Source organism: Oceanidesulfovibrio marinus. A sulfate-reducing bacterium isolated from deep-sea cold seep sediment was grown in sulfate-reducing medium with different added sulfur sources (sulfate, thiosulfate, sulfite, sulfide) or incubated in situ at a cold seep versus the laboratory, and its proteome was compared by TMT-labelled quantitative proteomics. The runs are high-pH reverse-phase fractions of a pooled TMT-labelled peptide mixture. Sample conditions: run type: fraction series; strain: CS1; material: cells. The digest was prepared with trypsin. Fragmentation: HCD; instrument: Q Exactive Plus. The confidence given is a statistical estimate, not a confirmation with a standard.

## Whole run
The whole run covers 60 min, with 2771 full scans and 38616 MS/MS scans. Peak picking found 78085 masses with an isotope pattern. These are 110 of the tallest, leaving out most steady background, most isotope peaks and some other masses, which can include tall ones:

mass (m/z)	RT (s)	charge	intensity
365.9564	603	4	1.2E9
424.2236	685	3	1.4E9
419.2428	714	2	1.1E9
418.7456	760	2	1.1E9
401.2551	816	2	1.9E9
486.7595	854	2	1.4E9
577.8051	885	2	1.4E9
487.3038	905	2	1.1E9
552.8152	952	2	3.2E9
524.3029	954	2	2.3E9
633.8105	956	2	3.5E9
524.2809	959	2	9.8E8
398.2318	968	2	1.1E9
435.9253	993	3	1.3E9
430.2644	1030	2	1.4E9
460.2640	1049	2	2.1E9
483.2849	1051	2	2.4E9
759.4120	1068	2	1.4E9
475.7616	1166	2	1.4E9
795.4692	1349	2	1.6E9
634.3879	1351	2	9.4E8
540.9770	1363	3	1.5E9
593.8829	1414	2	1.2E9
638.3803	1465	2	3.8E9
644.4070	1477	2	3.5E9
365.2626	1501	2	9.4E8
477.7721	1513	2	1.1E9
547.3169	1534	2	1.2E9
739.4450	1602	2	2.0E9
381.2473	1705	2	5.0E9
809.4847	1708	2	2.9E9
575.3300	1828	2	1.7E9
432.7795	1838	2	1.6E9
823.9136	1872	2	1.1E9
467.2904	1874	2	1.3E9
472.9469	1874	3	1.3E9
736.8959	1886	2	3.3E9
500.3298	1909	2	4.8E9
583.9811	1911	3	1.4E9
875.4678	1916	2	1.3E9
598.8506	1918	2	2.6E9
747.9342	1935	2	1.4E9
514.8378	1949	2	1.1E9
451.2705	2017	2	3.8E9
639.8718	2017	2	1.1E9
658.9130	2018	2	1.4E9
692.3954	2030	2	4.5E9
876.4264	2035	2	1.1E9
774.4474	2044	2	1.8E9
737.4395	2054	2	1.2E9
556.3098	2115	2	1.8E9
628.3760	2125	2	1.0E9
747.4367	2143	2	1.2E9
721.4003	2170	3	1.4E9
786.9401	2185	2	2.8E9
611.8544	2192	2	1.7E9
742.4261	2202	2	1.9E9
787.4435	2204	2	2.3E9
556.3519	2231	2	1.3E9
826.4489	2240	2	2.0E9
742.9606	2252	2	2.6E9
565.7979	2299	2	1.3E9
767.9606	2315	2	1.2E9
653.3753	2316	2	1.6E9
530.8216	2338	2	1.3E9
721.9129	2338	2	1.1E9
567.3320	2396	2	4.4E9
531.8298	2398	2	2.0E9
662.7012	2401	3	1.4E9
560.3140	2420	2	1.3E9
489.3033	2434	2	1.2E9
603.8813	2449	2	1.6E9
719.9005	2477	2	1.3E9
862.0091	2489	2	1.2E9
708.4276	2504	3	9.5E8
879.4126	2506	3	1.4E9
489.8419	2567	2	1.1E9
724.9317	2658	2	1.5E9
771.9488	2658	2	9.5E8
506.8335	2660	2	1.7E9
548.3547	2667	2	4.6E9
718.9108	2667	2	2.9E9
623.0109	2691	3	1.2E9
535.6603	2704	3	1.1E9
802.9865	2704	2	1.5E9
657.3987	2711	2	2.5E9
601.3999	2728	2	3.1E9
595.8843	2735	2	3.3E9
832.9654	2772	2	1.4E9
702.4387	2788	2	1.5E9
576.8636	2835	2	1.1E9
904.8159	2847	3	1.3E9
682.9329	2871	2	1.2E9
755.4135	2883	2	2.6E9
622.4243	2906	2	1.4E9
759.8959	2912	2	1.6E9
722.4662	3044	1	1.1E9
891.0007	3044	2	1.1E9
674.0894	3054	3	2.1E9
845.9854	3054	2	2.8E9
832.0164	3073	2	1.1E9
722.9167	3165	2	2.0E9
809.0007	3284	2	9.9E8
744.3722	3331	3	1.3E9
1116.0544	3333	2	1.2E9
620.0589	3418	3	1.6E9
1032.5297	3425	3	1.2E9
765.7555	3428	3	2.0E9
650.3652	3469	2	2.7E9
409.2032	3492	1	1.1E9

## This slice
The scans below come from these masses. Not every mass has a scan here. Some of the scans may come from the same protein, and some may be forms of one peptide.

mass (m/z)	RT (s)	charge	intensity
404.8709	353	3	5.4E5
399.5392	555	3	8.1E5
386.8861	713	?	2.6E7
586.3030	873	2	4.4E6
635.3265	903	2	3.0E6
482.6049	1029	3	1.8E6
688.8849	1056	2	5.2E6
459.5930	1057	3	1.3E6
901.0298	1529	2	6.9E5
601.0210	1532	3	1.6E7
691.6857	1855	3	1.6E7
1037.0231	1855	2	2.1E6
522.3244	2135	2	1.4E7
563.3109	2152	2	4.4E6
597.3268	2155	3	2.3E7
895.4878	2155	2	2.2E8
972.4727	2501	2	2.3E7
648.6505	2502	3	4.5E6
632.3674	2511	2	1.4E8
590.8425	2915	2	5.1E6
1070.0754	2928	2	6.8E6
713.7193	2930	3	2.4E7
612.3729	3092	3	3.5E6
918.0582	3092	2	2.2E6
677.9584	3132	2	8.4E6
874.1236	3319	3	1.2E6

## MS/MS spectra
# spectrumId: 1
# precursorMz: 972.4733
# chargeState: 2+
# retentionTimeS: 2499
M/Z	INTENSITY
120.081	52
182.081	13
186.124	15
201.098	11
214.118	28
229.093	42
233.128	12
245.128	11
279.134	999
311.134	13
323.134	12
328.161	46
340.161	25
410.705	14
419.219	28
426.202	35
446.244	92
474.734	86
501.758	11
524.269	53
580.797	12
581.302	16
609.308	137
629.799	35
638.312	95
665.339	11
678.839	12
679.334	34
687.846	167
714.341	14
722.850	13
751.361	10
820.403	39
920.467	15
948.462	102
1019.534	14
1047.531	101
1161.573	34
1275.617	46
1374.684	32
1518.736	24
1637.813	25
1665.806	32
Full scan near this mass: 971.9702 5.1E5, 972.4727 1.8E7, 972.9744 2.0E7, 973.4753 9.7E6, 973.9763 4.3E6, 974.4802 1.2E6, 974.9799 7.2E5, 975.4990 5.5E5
ID: [TMT6plex]-TDYPNQVNNVSGFPY
Conf.: confident, 99%
Peak identities: 182.081 -> y1, 279.134 -> y2, 426.202 -> y3, 446.244 -> b2, 609.308 -> b3, 820.403 -> b5, 948.462 -> b6, 1047.531 -> b7, 1161.573 -> b8, 1275.617 -> b9, 1374.684 -> b10, 1518.736 -> b12, 1665.806 -> b13, 920.467 -> a6, 1019.534 -> a7, 1637.813 -> a13, 186.124 -> internal-VN-CO, 201.098 -> internal-NN-CO, 214.118 -> internal-VN, 229.093 -> internal-NN, 245.128 -> internal-FP, 328.161 -> internal-VNN, 340.161 -> internal-PNQ, 120.081 -> immonium F

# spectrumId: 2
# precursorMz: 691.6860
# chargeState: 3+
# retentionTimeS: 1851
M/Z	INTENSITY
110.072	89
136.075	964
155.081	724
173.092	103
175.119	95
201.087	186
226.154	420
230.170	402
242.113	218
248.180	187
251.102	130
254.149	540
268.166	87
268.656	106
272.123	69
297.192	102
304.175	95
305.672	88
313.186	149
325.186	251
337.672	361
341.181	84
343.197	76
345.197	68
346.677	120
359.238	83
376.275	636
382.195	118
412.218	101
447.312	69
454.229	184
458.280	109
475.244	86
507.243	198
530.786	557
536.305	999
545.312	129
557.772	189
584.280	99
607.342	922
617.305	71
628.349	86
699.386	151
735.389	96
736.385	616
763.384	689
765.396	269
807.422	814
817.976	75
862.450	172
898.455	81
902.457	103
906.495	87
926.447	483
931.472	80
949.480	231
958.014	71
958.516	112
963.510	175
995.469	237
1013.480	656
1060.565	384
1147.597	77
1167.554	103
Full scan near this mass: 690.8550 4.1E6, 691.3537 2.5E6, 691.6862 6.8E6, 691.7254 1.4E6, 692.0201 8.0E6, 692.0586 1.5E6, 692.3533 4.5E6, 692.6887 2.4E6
ID: [TMT6plex]-DLSM[Oxidation]AYSPGVAEAC[Carbamidomethyl]K[TMT6plex]
Conf.: confident, 99%
Peak identities: 376.275 -> y1, 536.305 -> y2, 268.656 -> y2²⁺, 607.342 -> y3, 304.175 -> y3²⁺, 736.385 -> y4, 807.422 -> y5, 906.495 -> y6, 963.510 -> y7, 1060.565 -> y8, 530.786 -> y8²⁺, 1147.597 -> y9, 345.197 -> b1, 458.280 -> b2, 545.312 -> b3, 763.384 -> b5, 926.447 -> b6, 1013.480 -> b7, 1167.554 -> b9, 628.349 -> b4-CH4SO, 699.386 -> b5-CH4SO, 862.450 -> b6-CH4SO, 949.480 -> b7-CH4SO, 995.469 -> b7-H2O, 735.389 -> a5, 898.455 -> a6, 155.081 -> internal-PG, 173.092 -> internal-AE-CO, 201.087 -> internal-AE, 242.113 -> internal-SPG, 251.102 -> internal-YS, 254.149 -> internal-PGV, 272.123 -> internal-AEA, 325.186 -> internal-PGVA, 341.181 -> internal-SPGV, 454.229 -> internal-PGVAE, 136.075 -> immonium Y, 230.170 -> intact tag

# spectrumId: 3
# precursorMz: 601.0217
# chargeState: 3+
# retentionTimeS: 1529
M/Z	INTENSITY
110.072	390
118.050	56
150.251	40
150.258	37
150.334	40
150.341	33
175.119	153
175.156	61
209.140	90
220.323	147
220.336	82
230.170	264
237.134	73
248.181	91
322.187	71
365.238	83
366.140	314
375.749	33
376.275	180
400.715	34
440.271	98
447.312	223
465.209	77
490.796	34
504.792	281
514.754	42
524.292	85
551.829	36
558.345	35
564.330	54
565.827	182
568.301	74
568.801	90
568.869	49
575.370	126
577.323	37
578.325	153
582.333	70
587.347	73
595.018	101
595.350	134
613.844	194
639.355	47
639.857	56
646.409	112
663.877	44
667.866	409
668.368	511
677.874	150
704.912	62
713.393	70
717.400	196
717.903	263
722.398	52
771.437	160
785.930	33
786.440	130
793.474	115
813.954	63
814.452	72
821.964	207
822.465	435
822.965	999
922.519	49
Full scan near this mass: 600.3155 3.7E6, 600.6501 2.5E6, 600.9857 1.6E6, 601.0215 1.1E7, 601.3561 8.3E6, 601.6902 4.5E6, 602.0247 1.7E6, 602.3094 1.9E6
ID: [TMT6plex]-YK[TMT6plex]EEFAQAK[TMT6plex]
Conf.: confident, 99%
Peak identities: 376.275 -> y1, 447.312 -> y2, 575.370 -> y3, 646.409 -> y4, 793.474 -> y5, 922.519 -> y6, 704.912 -> y8²⁺, 375.749 -> b2²⁺, 440.271 -> b3²⁺, 504.792 -> b4²⁺, 578.325 -> b5²⁺, 613.844 -> b6²⁺, 677.874 -> b7²⁺, 713.393 -> b8²⁺, 558.345 -> y3-NH3, 365.238 -> a1, 595.018 -> parent-H2O³⁺, 595.350 -> parent-NH3³⁺, 230.170 -> intact tag

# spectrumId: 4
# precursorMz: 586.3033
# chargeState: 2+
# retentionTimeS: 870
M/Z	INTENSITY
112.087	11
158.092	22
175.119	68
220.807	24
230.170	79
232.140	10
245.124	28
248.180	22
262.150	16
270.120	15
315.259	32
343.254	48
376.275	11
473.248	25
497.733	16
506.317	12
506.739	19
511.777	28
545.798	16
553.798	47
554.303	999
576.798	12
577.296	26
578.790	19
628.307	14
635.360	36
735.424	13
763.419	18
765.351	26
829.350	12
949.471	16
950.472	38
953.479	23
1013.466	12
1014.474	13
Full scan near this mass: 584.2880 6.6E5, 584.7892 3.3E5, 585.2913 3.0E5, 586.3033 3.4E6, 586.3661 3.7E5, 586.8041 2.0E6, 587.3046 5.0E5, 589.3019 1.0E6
ID: [TMT6plex]-IYEQM[Oxidation]SR
Conf.: confident, 99%
Peak identities: 175.119 -> y1, 262.150 -> y2, 829.350 -> y6, 343.254 -> b1, 506.317 -> b2, 635.360 -> b3, 763.419 -> b4, 158.092 -> y1-NH3, 245.124 -> y2-NH3, 473.248 -> y4-CH4SO, 765.351 -> y6-CH4SO, 315.259 -> a1, 735.424 -> a4, 554.303 -> parent-CH4SO²⁺, 577.296 -> parent-H2O²⁺, 112.087 -> immonium R-NH3, 230.170 -> intact tag

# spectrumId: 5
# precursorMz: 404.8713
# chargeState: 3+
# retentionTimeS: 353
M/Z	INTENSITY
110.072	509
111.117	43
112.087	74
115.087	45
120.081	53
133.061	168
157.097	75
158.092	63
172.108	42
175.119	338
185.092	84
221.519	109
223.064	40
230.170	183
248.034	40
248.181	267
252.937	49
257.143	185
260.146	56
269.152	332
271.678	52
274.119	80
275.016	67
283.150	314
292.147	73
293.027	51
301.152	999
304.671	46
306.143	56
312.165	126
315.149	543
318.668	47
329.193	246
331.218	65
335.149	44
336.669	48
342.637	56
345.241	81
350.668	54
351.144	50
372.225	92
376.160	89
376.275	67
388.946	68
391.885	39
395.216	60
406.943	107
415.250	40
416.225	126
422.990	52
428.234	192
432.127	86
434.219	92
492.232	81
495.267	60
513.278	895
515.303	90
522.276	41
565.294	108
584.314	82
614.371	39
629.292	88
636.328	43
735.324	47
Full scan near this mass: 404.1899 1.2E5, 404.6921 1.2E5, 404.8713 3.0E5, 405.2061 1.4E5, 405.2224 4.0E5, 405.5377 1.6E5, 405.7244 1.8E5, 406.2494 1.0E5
ID: [TMT6plex]-M[Oxidation]DHAPSPGR
Conf.: confident, 99%
Peak identities: 175.119 -> y1, 329.193 -> y3, 416.225 -> y4, 513.278 -> y5, 257.143 -> y5²⁺, 584.314 -> y6, 492.232 -> b2, 629.292 -> b3, 315.149 -> b3²⁺, 350.668 -> b4²⁺, 158.092 -> y1-NH3, 312.165 -> y3-NH3, 495.267 -> y5-H2O, 428.234 -> b2-CH4SO, 565.294 -> b3-CH4SO, 306.143 -> b3-H2O²⁺, 636.328 -> b4-CH4SO, 157.097 -> internal-PS-CO, 185.092 -> internal-PS, 110.072 -> immonium H, 112.087 -> immonium R-NH3, 230.170 -> intact tag

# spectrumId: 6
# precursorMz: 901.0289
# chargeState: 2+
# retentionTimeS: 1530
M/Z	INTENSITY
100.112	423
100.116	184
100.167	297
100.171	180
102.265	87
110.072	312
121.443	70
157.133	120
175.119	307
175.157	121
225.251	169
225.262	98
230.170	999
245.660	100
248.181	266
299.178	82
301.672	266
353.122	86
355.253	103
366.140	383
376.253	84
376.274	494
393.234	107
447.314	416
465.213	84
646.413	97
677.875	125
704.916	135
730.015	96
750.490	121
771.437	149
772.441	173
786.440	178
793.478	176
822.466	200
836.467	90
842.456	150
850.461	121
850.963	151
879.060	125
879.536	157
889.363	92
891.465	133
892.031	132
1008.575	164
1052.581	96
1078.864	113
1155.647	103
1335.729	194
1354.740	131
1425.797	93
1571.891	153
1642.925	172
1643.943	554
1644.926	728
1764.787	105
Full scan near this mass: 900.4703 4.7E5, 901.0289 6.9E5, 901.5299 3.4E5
Same neutral mass as scan 3, at another charge and at about the same time. Recurring here: scan 3's b7²⁺, y1, y2, y4, y5 and y8²⁺.
ID: [TMT6plex]-YK[TMT6plex]EEFAQAK[TMT6plex]
Conf.: confident, 99%
Peak identities: 376.274 -> y1, 447.314 -> y2, 646.413 -> y4, 793.478 -> y5, 704.916 -> y8²⁺, 393.234 -> b1, 750.490 -> b2, 879.536 -> b3, 1008.575 -> b4, 1155.647 -> b5, 1354.740 -> b7, 677.875 -> b7²⁺, 892.031 -> parent-H2O²⁺, 230.170 -> intact tag

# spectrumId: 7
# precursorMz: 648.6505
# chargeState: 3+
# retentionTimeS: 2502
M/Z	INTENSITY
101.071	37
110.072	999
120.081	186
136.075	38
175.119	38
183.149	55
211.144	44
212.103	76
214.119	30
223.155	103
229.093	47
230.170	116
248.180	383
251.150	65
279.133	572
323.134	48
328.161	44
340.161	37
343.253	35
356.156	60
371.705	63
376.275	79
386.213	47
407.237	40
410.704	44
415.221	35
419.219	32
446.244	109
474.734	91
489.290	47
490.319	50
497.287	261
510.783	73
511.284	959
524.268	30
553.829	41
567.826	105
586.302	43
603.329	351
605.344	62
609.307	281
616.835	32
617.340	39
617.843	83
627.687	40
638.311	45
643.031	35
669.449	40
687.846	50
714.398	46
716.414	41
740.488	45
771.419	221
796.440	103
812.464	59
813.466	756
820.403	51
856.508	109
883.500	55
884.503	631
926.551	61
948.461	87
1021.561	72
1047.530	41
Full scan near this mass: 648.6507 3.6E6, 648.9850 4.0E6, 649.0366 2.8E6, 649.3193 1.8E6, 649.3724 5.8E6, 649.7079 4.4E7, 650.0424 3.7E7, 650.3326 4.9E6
The same neutral mass as scan 1, in a different charge state and at about the same time. Shared peaks include that scan's b2, b3, b5, b6, b7 and y2.
ID: [TMT6plex]-TDYPNQVNNVSGFPY
Conf.: fairly confident, 90%
Peak identities: 279.133 -> y2, 446.244 -> b2, 609.307 -> b3, 820.403 -> b5, 948.461 -> b6, 1047.530 -> b7, 101.071 -> immonium Q, 120.081 -> immonium F, 136.075 -> immonium Y, 230.170 -> intact tag

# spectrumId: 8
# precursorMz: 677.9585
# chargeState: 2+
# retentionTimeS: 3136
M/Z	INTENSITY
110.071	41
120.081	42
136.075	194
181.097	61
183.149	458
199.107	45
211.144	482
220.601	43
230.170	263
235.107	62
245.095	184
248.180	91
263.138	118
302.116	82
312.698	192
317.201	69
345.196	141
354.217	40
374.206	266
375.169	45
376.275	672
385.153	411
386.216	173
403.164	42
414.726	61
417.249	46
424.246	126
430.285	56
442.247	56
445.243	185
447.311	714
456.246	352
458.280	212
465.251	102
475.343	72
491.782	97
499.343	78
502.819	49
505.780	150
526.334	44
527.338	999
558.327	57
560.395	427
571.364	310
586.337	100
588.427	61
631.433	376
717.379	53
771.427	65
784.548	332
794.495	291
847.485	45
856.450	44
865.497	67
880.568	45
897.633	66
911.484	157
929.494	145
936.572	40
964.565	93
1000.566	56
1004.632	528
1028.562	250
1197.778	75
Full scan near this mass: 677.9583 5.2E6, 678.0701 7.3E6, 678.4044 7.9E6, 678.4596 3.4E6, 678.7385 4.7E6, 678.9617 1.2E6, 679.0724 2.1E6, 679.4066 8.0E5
ID: [TMT6plex]-DILPVLVK[TMT6plex]
Conf.: confident, 99%
Peak identities: 376.275 -> y1, 475.343 -> y2, 588.427 -> y3, 784.548 -> y5, 897.633 -> y6, 345.196 -> b1, 458.280 -> b2, 571.364 -> b3, 880.568 -> b6, 317.201 -> a1, 430.285 -> a2, 230.170 -> intact tag
Looks chimeric with: [TMT6plex]-SPLPM[Oxidation]GTVPLYALAK[TMT6plex], charge 3, m/z 678.07; its peaks: 447.311 -> y2, 527.338 -> b3, 560.395 -> y3, 631.433 -> y4, 771.427 -> b5, 794.495 -> y5, 929.494 -> b7, 1004.632 -> y7, 1028.562 -> b8

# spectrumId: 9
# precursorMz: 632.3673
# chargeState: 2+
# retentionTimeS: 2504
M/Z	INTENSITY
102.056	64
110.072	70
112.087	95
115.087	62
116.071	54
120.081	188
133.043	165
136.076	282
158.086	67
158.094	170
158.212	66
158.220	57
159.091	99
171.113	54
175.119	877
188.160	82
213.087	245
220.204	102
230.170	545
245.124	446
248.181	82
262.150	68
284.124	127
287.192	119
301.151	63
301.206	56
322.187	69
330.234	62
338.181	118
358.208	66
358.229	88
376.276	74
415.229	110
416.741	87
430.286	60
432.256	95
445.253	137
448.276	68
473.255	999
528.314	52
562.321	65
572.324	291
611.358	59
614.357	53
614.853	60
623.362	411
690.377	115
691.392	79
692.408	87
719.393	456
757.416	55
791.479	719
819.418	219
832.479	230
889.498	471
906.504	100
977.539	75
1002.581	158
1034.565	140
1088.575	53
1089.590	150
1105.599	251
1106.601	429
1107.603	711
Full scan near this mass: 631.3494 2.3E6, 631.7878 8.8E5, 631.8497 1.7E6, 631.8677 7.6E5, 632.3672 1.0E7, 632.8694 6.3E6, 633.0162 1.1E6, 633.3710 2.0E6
ID: [TMT6plex]-GADVFLGLSR
Conf.: confident, 99%
Peak identities: 175.119 -> y1, 262.150 -> y2, 432.256 -> y4, 692.408 -> y6, 791.479 -> y7, 906.504 -> y8, 977.539 -> y9, 287.192 -> b1, 358.229 -> b2, 473.255 -> b3, 572.324 -> b4, 719.393 -> b5, 832.479 -> b6, 889.498 -> b7, 1002.581 -> b8, 158.094 -> y1-NH3, 245.124 -> y2-NH3, 358.208 -> y3-NH3, 415.229 -> y4-NH3, 528.314 -> y5-NH3, 330.234 -> a2, 691.392 -> a5, 623.362 -> parent-H2O²⁺, 171.113 -> internal-LG, 112.087 -> immonium R-NH3, 120.081 -> immonium F, 230.170 -> intact tag

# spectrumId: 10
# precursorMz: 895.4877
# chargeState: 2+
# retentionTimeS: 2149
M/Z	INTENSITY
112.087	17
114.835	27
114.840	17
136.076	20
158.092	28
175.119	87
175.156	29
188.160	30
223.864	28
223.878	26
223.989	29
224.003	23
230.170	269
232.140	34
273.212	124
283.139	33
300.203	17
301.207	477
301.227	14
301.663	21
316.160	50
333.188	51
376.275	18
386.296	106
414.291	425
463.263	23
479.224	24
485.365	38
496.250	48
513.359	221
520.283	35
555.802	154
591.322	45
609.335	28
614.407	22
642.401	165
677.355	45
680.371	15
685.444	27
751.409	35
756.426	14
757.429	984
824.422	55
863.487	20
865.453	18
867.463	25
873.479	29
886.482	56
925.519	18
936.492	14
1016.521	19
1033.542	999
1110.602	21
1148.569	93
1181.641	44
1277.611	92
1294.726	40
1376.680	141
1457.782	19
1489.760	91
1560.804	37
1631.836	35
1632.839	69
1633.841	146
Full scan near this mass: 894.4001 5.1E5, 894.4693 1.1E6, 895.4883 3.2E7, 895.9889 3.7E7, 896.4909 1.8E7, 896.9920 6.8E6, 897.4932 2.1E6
ID: [TMT6plex]-AIVEDPANAALYTGR
Conf.: confident, 99%
Peak identities: 175.119 -> y1, 232.140 -> y2, 333.188 -> y3, 496.250 -> y4, 609.335 -> y5, 680.371 -> y6, 751.409 -> y7, 865.453 -> y8, 936.492 -> y9, 1033.542 -> y10, 1148.569 -> y11, 1277.611 -> y12, 1376.680 -> y13, 1489.760 -> y14, 301.207 -> b1, 414.291 -> b2, 513.359 -> b3, 642.401 -> b4, 757.429 -> b5, 925.519 -> b7, 1110.602 -> b9, 1181.641 -> b10, 1294.726 -> b11, 1457.782 -> b12, 158.092 -> y1-NH3, 316.160 -> y3-NH3, 479.224 -> y4-NH3, 591.322 -> y5-H2O, 1016.521 -> y10-NH3, 273.212 -> a1, 386.296 -> a2, 485.365 -> a3, 614.407 -> a4, 886.482 -> parent-H2O²⁺, 283.139 -> internal-PAN, 112.087 -> immonium R-NH3, 136.076 -> immonium Y, 230.170 -> intact tag

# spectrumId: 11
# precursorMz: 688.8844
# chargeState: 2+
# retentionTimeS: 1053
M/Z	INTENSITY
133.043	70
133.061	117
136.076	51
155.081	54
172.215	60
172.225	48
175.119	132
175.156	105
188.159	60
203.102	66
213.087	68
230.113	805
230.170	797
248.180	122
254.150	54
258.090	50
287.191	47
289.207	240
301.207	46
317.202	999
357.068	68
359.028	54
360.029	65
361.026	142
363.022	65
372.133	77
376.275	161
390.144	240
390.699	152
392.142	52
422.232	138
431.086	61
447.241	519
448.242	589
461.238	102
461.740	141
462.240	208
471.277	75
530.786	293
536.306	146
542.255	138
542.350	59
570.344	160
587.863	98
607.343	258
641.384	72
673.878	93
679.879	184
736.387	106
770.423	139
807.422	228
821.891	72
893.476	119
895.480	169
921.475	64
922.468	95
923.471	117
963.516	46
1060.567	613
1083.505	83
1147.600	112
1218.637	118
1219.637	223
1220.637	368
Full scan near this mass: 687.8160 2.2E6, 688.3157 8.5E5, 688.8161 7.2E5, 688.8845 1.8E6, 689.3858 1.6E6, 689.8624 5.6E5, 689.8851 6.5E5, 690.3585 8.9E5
Against scan 2, this peptide measures about 696.28 Da lighter. The peaks in common include scan 2's y1, y2, y3, y4, y5, y7, y8 and y8²⁺. Moved by the same mass: that scan's b7 to 317.202 (b1 here), b9 to 471.277 (b3 here).
ID: [TMT6plex]-SPGVAEAC[Carbamidomethyl]K[TMT6plex]
Conf.: confident, 99%
Peak identities: 376.275 -> y1, 536.306 -> y2, 607.343 -> y3, 736.387 -> y4, 807.422 -> y5, 963.516 -> y7, 1060.567 -> y8, 530.786 -> y8²⁺, 317.202 -> b1, 471.277 -> b3, 570.344 -> b4, 641.384 -> b5, 770.423 -> b6, 289.207 -> a1, 542.350 -> a4, 679.879 -> parent-H2O²⁺, 254.150 -> internal-PGV, 133.043 -> immonium C(cam), 230.170 -> intact tag

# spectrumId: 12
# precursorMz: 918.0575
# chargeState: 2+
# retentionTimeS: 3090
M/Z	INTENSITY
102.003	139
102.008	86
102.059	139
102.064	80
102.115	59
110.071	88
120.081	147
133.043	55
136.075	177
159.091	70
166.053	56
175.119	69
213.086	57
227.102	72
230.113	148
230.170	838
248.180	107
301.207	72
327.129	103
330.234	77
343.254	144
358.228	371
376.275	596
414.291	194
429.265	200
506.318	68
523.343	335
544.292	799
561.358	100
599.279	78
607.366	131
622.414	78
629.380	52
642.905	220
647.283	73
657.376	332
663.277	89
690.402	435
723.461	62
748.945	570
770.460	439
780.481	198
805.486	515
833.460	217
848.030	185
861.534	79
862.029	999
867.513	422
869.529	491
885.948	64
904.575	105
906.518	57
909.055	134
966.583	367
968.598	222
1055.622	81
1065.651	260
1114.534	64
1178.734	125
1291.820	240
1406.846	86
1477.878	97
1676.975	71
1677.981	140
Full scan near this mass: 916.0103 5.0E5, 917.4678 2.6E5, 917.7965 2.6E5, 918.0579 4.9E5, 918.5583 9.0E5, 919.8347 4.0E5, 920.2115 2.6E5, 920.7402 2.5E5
ID: [TMT6plex]-QADLLVVSGTVFK[TMT6plex]
Conf.: confident, 99%
Peak identities: 376.275 -> y1, 523.343 -> y2, 622.414 -> y3, 723.461 -> y4, 780.481 -> y5, 867.513 -> y6, 966.583 -> y7, 1065.651 -> y8, 1178.734 -> y9, 1291.820 -> y10, 1406.846 -> y11, 1477.878 -> y12, 358.228 -> b1, 429.265 -> b2, 544.292 -> b3, 657.376 -> b4, 770.460 -> b5, 869.529 -> b6, 968.598 -> b7, 1055.622 -> b8, 506.318 -> y2-NH3, 330.234 -> a1, 629.380 -> a4, 909.055 -> parent-H2O²⁺, 120.081 -> immonium F, 230.170 -> intact tag

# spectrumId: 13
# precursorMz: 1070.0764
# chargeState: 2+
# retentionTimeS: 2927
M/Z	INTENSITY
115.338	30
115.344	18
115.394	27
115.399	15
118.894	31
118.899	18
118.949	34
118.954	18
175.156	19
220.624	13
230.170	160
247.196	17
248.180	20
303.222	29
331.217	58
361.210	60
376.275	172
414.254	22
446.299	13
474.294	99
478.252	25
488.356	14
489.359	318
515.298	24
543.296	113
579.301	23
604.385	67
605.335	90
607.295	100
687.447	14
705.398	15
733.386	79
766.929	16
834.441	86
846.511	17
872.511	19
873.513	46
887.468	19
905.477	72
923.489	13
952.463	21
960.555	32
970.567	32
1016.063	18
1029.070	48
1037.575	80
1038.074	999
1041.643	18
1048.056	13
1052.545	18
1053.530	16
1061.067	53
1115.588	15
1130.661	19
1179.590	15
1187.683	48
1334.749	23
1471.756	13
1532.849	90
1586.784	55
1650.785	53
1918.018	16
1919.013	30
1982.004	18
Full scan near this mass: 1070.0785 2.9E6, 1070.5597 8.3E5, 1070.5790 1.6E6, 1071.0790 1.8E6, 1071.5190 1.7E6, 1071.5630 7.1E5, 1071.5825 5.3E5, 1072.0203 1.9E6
ID: [TMT6plex]-TM[Oxidation]EPTFGGINLEDIK[TMT6plex]
Conf.: confident, 99%
Peak identities: 376.275 -> y1, 489.359 -> y2, 604.385 -> y3, 846.511 -> y5, 960.555 -> y6, 1130.661 -> y8, 1187.683 -> y9, 1334.749 -> y10, 1532.849 -> y12, 766.929 -> y12²⁺, 331.217 -> b1, 478.252 -> b2, 607.295 -> b3, 952.463 -> b6, 1179.590 -> b9, 1650.785 -> b13, 414.254 -> b2-CH4SO, 543.296 -> b3-CH4SO, 1115.588 -> b9-CH4SO, 1471.756 -> b12-CH4SO, 1586.784 -> b13-CH4SO, 303.222 -> a1, 579.301 -> a3, 1038.074 -> parent-CH4SO²⁺, 1061.067 -> parent-H2O²⁺, 230.170 -> intact tag

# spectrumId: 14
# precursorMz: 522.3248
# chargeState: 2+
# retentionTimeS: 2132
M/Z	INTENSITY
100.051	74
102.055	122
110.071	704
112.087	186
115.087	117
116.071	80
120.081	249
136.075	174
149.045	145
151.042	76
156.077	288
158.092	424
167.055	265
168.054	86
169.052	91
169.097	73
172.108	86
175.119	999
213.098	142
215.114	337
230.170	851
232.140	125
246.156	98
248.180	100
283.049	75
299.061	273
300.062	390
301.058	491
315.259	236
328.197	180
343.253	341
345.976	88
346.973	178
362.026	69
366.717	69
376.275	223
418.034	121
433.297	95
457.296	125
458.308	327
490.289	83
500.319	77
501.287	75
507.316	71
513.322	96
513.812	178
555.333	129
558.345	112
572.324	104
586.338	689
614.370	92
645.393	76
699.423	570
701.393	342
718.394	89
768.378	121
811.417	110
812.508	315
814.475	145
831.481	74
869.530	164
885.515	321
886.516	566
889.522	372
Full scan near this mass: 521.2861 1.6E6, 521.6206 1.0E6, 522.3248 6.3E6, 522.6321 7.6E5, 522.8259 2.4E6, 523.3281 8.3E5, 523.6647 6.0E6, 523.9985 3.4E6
ID: [TMT6plex]-INEILGR
Conf.: confident, 99%
Peak identities: 175.119 -> y1, 232.140 -> y2, 458.308 -> y4, 701.393 -> y6, 343.253 -> b1, 457.296 -> b2, 586.338 -> b3, 699.423 -> b4, 812.508 -> b5, 869.530 -> b6, 158.092 -> y1-NH3, 215.114 -> y2-NH3, 328.197 -> y3-NH3, 315.259 -> a1, 558.345 -> a3, 513.322 -> parent-H2O²⁺, 513.812 -> parent-NH3²⁺, 102.055 -> immonium E, 112.087 -> immonium R-NH3, 230.170 -> intact tag

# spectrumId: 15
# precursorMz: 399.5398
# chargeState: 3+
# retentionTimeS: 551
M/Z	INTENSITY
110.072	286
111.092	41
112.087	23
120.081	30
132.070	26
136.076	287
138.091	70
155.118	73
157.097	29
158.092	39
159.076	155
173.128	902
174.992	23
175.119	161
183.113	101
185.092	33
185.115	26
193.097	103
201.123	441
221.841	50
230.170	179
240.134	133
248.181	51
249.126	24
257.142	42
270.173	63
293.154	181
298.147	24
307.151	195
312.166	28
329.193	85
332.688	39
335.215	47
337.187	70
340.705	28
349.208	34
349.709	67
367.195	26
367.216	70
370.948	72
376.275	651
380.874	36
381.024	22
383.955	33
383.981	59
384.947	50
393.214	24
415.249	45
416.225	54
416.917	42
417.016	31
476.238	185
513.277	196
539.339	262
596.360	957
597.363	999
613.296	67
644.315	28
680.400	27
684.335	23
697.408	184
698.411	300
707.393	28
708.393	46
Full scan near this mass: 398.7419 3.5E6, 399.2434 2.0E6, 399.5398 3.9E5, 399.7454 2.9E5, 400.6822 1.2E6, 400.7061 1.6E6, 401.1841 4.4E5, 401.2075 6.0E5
Relative to scan 5, this peptide measures about 15.99 Da lighter. The peaks in common include scan 5's y1, y3, y4, y5 and y5²⁺. Shifted by that mass, divided by the ion's charge: that scan's b2 to 476.238, b3 to 613.296, b3²⁺ to 307.151.
ID: [TMT6plex]-MDHAPSPGR
Conf.: confident, 99%
Peak identities: 175.119 -> y1, 329.193 -> y3, 416.225 -> y4, 513.277 -> y5, 257.142 -> y5²⁺, 476.238 -> b2, 613.296 -> b3, 307.151 -> b3²⁺, 684.335 -> b4, 158.092 -> y1-NH3, 312.166 -> y3-NH3, 298.147 -> b3-H2O²⁺, 110.072 -> immonium H, 112.087 -> immonium R-NH3, 230.170 -> intact tag

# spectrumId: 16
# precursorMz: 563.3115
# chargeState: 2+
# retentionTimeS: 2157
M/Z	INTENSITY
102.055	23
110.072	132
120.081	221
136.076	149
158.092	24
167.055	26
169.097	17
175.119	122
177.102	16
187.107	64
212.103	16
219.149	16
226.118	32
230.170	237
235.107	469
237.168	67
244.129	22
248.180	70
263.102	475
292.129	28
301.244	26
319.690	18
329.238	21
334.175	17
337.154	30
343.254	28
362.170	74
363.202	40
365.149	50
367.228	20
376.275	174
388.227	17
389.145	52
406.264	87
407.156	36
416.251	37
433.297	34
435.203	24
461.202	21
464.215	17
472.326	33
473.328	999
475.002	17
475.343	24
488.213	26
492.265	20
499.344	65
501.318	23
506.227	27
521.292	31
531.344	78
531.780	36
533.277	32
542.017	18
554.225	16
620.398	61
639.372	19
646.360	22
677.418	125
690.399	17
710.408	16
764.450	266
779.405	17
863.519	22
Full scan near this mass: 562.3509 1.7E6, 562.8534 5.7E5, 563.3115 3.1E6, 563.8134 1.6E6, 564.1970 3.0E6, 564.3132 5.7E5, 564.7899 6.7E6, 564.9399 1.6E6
ID: DFVSGFPK[TMT6plex]
Conf.: confident, 99%
Peak identities: 376.275 -> y1, 473.328 -> y2, 620.398 -> y3, 677.418 -> y4, 764.450 -> y5, 863.519 -> y6, 263.102 -> b2, 362.170 -> b3, 506.227 -> b5, 488.213 -> b5-H2O, 235.107 -> a2, 334.175 -> a3, 169.097 -> internal-VS-H2O, 187.107 -> internal-VS, 226.118 -> internal-VSG-H2O, 244.129 -> internal-VSG, 292.129 -> internal-SGF, 120.081 -> immonium F, 230.170 -> intact tag

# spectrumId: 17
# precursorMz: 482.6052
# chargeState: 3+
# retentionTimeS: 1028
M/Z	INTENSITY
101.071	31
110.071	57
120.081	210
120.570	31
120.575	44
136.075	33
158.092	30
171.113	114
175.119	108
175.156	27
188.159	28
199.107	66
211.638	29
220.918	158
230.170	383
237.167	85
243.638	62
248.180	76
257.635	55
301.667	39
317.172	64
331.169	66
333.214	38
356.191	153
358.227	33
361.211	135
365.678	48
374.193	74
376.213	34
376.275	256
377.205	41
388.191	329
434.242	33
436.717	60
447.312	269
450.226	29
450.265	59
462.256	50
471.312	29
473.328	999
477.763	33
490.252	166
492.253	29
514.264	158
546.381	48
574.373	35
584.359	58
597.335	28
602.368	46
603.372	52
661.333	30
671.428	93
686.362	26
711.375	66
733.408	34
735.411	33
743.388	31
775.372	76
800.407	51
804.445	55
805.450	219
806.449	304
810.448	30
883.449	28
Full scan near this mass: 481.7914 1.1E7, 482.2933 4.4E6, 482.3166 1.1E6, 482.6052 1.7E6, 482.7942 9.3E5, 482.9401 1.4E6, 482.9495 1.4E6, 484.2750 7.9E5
ID: [TMT6plex]-M[Oxidation]HFNPTPK[TMT6plex]
Conf.: confident, 99%
Peak identities: 376.275 -> y1, 473.328 -> y2, 237.167 -> y2²⁺, 574.373 -> y3, 671.428 -> y4, 377.205 -> b1, 514.264 -> b2, 257.635 -> b2²⁺, 661.333 -> b3, 331.169 -> b3²⁺, 775.372 -> b4, 388.191 -> b4²⁺, 436.717 -> b5²⁺, 450.265 -> b2-CH4SO, 597.335 -> b3-CH4SO, 711.375 -> b4-CH4SO, 171.113 -> internal-PT-CO, 199.107 -> internal-PT, 110.071 -> immonium H, 120.081 -> immonium F, 230.170 -> intact tag
Looks chimeric with: [TMT6plex]-VDQGGGGTVAK[TMT6plex], charge 3, m/z 482.95; its peaks: 447.312 -> y2, 546.381 -> y3, 686.362 -> b5, 743.388 -> b6, 800.407 -> b7

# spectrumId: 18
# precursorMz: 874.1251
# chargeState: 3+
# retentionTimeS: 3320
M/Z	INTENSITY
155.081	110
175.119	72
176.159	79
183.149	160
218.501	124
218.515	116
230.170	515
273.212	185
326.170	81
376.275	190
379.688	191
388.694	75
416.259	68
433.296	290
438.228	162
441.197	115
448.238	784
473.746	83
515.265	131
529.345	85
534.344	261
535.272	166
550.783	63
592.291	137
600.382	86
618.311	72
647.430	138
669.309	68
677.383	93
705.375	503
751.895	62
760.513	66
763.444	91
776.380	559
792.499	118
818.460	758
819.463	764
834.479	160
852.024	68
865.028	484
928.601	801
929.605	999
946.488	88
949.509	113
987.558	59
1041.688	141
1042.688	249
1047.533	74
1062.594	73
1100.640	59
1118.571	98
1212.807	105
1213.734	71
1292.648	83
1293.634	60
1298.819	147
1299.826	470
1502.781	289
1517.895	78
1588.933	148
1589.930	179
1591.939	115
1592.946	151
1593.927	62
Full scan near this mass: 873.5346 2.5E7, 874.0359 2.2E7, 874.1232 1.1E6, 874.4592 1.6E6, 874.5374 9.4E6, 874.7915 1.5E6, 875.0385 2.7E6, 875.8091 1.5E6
ID: [TMT6plex]-AAMDTGVATAPIDDLDAYALQLR
Conf.: confident, 99%
Peak identities: 175.119 -> y1, 416.259 -> y3, 529.345 -> y4, 600.382 -> y5, 763.444 -> y6, 834.479 -> y7, 949.509 -> y8, 1062.594 -> y9, 1292.648 -> y11, 1502.781 -> y13, 751.895 -> y13²⁺, 618.311 -> b4, 776.380 -> b6, 946.488 -> b8, 1047.533 -> b9, 1118.571 -> b10, 273.212 -> a1, 230.170 -> intact tag

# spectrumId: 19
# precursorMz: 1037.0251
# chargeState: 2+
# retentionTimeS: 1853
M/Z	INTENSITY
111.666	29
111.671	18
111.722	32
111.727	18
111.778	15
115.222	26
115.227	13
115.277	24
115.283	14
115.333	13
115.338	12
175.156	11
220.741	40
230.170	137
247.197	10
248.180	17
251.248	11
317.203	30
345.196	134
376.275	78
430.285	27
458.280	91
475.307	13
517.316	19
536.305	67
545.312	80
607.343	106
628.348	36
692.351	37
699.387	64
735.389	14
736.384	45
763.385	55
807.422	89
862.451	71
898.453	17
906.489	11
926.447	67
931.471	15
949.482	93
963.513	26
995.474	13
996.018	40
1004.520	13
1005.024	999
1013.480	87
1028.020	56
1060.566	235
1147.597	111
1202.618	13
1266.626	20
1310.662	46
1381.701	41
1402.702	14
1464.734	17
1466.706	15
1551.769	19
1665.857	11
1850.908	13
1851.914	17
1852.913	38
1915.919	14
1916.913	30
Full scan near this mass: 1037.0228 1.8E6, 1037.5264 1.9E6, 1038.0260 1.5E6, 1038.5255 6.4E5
The same neutral mass as scan 2, in a different charge state and at about the same time. The peaks in common include that scan's y2, y3, y4, y5, y6, y7, y8 and y9.
ID: [TMT6plex]-DLSM[Oxidation]AYSPGVAEAC[Carbamidomethyl]K[TMT6plex]
Conf.: confident, 99%
Peak identities: 376.275 -> y1, 536.305 -> y2, 607.343 -> y3, 736.384 -> y4, 807.422 -> y5, 906.489 -> y6, 963.513 -> y7, 1060.566 -> y8, 1147.597 -> y9, 1310.662 -> y10, 1381.701 -> y11, 345.196 -> b1, 458.280 -> b2, 545.312 -> b3, 692.351 -> b4, 763.385 -> b5, 926.447 -> b6, 1013.480 -> b7, 1266.626 -> b10, 1466.706 -> b12, 1464.734 -> y12-CH4SO, 1551.769 -> y13-CH4SO, 628.348 -> b4-CH4SO, 699.387 -> b5-CH4SO, 862.451 -> b6-CH4SO, 949.482 -> b7-CH4SO, 995.474 -> b7-H2O, 1202.618 -> b10-CH4SO, 1402.702 -> b12-CH4SO, 317.203 -> a1, 430.285 -> a2, 517.316 -> a3, 735.389 -> a5, 898.453 -> a6, 1005.024 -> parent-CH4SO²⁺, 1028.020 -> parent-H2O²⁺, 230.170 -> intact tag

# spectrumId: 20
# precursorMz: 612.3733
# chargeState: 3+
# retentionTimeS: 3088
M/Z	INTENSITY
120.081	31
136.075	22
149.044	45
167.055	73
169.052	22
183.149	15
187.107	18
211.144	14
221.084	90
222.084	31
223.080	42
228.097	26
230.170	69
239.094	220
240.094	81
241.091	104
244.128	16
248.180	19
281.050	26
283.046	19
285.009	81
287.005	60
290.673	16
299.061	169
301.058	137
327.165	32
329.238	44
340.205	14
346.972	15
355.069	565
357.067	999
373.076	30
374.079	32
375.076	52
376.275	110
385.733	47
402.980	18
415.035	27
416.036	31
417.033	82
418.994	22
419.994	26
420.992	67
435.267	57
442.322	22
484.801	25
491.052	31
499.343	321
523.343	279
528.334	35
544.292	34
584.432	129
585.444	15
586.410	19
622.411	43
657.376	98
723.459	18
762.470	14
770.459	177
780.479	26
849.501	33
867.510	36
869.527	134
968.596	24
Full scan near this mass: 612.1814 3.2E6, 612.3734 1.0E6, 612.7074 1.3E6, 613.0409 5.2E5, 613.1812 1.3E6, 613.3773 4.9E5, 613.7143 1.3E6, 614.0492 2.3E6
The same neutral mass as scan 12, at another charge and at about the same time. The peaks in common include scan 12's b6, b7, y1, y2, y3, y4, y5 and y6.
ID: [TMT6plex]-QADLLVVSGTVFK[TMT6plex]
Conf.: confident, 99%
Peak identities: 376.275 -> y1, 523.343 -> y2, 622.411 -> y3, 723.459 -> y4, 780.479 -> y5, 867.510 -> y6, 544.292 -> b3, 657.376 -> b4, 770.459 -> b5, 869.527 -> b6, 968.596 -> b7, 762.470 -> y5-H2O, 849.501 -> y6-H2O, 244.128 -> internal-VSG, 120.081 -> immonium F, 230.170 -> intact tag

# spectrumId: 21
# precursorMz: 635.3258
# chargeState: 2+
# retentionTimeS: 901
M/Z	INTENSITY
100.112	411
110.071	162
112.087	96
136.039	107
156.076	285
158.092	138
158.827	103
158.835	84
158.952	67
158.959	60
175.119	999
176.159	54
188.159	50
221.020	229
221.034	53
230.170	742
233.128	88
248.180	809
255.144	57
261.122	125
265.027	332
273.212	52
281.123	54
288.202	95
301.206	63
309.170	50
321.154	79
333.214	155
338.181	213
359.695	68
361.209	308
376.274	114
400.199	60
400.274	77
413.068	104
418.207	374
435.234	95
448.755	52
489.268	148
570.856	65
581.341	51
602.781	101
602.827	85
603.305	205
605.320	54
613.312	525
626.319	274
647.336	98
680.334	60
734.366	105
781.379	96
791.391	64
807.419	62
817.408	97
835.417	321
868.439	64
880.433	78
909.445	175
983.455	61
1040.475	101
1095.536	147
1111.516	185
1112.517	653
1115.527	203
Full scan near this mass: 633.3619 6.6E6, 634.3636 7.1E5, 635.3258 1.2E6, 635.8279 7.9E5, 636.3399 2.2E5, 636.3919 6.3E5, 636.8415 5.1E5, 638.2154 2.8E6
ID: [TMT6plex]-MQTGSTPYR
Conf.: confident, 99%
Peak identities: 175.119 -> y1, 338.181 -> y2, 435.234 -> y3, 680.334 -> y6, 781.379 -> y7, 909.445 -> y8, 361.209 -> b1, 489.268 -> b2, 647.336 -> b4, 734.366 -> b5, 835.417 -> b6, 1095.536 -> b8, 158.092 -> y1-NH3, 321.154 -> y2-NH3, 418.207 -> y3-NH3, 817.408 -> b6-H2O, 333.214 -> a1, 807.419 -> a6, 626.319 -> parent-H2O²⁺, 112.087 -> immonium R-NH3, 230.170 -> intact tag

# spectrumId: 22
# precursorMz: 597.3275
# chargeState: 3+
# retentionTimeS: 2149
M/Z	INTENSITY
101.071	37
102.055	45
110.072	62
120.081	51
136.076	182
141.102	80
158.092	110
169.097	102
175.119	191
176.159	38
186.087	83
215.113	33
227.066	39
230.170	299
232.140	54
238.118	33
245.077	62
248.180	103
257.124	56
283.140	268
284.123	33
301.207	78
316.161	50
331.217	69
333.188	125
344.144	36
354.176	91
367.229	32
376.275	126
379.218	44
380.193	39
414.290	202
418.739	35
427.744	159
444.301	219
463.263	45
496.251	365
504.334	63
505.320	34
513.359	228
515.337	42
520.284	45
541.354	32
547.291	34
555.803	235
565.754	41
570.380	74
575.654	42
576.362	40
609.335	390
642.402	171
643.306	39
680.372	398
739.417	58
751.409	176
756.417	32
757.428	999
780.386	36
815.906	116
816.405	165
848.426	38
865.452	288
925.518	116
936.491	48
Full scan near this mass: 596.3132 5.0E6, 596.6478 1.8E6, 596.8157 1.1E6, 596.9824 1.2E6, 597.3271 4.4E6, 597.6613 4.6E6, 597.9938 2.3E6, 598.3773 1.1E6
The same neutral mass as scan 10, at another charge and at about the same time. Shared peaks include scan 10's y2, y3, y4, y5, y6, y7, y8 and y9.
ID: [TMT6plex]-AIVEDPANAALYTGR
Conf.: confident, 99%
Peak identities: 175.119 -> y1, 232.140 -> y2, 333.188 -> y3, 496.251 -> y4, 609.335 -> y5, 680.372 -> y6, 751.409 -> y7, 865.452 -> y8, 936.491 -> y9, 301.207 -> b1, 414.290 -> b2, 513.359 -> b3, 642.402 -> b4, 757.428 -> b5, 925.518 -> b7, 158.092 -> y1-NH3, 215.113 -> y2-NH3, 316.161 -> y3-NH3, 848.426 -> y8-NH3, 739.417 -> b5-H2O, 141.102 -> internal-PA-CO, 169.097 -> internal-PA, 186.087 -> internal-AN, 227.066 -> internal-ED-H2O, 245.077 -> internal-ED, 257.124 -> internal-ANA, 283.140 -> internal-PAN, 284.123 -> internal-DPA, 344.144 -> internal-VED, 354.176 -> internal-PANA, 102.055 -> immonium E, 136.076 -> immonium Y, 230.170 -> intact tag

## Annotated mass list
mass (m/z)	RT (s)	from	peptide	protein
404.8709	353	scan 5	[TMT6plex]-M[Oxidation]DHAPSPGR	AarF/ABC1/UbiB kinase family protein (A0A6P1ZCA6)
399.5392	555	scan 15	[TMT6plex]-MDHAPSPGR	AarF/ABC1/UbiB kinase family protein (A0A6P1ZCA6)
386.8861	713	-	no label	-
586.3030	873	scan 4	[TMT6plex]-IYEQM[Oxidation]SR	nuoB
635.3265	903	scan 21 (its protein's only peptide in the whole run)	[TMT6plex]-MQTGSTPYR	Uncharacterized protein (A0ABX6NHT8) (rests on one peptide)
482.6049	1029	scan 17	[TMT6plex]-M[Oxidation]HFNPTPK[TMT6plex]	Potassium channel protein (A0A6P1ZLY7)
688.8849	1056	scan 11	[TMT6plex]-SPGVAEAC[Carbamidomethyl]K[TMT6plex]	Malate dehydrogenase (A0A6P1ZBZ7)
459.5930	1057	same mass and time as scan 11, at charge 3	[TMT6plex]-SPGVAEAC[Carbamidomethyl]K[TMT6plex]	Malate dehydrogenase (A0A6P1ZBZ7)
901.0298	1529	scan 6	[TMT6plex]-YK[TMT6plex]EEFAQAK[TMT6plex]	Malate dehydrogenase (A0A6P1ZBZ7)
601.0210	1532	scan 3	[TMT6plex]-YK[TMT6plex]EEFAQAK[TMT6plex]	Malate dehydrogenase (A0A6P1ZBZ7)
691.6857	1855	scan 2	[TMT6plex]-DLSM[Oxidation]AYSPGVAEAC[Carbamidomethyl]K[TMT6plex]	Malate dehydrogenase (A0A6P1ZBZ7)
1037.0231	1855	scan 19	[TMT6plex]-DLSM[Oxidation]AYSPGVAEAC[Carbamidomethyl]K[TMT6plex]	Malate dehydrogenase (A0A6P1ZBZ7)
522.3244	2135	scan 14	[TMT6plex]-INEILGR	Potassium channel protein (A0A6P1ZLY7)
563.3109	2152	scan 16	DFVSGFPK[TMT6plex]	nuoB
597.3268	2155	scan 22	[TMT6plex]-AIVEDPANAALYTGR	Malate dehydrogenase (A0A6P1ZBZ7)
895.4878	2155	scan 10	[TMT6plex]-AIVEDPANAALYTGR	Malate dehydrogenase (A0A6P1ZBZ7)
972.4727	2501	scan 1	[TMT6plex]-TDYPNQVNNVSGFPY	Malate dehydrogenase (A0A6P1ZBZ7)
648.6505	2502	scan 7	[TMT6plex]-TDYPNQVNNVSGFPY	Malate dehydrogenase (A0A6P1ZBZ7)
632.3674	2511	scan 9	[TMT6plex]-GADVFLGLSR	Malate dehydrogenase (A0A6P1ZBZ7)
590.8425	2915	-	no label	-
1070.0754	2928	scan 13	[TMT6plex]-TM[Oxidation]EPTFGGINLEDIK[TMT6plex]	Malate dehydrogenase (A0A6P1ZBZ7)
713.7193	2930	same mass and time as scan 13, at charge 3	[TMT6plex]-TM[Oxidation]EPTFGGINLEDIK[TMT6plex]	Malate dehydrogenase (A0A6P1ZBZ7)
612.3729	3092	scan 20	[TMT6plex]-QADLLVVSGTVFK[TMT6plex]	nuoB
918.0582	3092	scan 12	[TMT6plex]-QADLLVVSGTVFK[TMT6plex]	nuoB
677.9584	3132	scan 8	[TMT6plex]-DILPVLVK[TMT6plex]	AarF/ABC1/UbiB kinase family protein (A0A6P1ZCA6)
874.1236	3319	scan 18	[TMT6plex]-AAMDTGVATAPIDDLDAYALQLR	Malate dehydrogenase (A0A6P1ZBZ7)

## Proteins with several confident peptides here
- Scans 1, 2, 3, 6, 7, 9, 10, 11, 13, 18, 19 and 22: 8 peptides of Malate dehydrogenase (DQK91_21620, A0A6P1ZBZ7). These scans cover residues 34-63, 125-139, 235-243, 253-262, 309-323 and 396-418 of its 436 residues.
- Scans 4, 12, 16 and 20: 3 peptides of Multifunctional fusion protein (nuoB, A0ABX6NNN2). These scans cover residues 59-71, 80-86 and 574-581 of its 791 residues.
- Scans 5, 8 and 15: 2 peptides of AarF/ABC1/UbiB kinase family protein (DQK91_20570, A0A6P1ZCA6). These scans cover residues 1-9 and 424-431 of its 537 residues.
- Scans 14 and 17: 2 peptides of Potassium channel protein (DQK91_07160, A0A6P1ZLY7). These scans cover residues 106-112 and 313-320 of its 345 residues.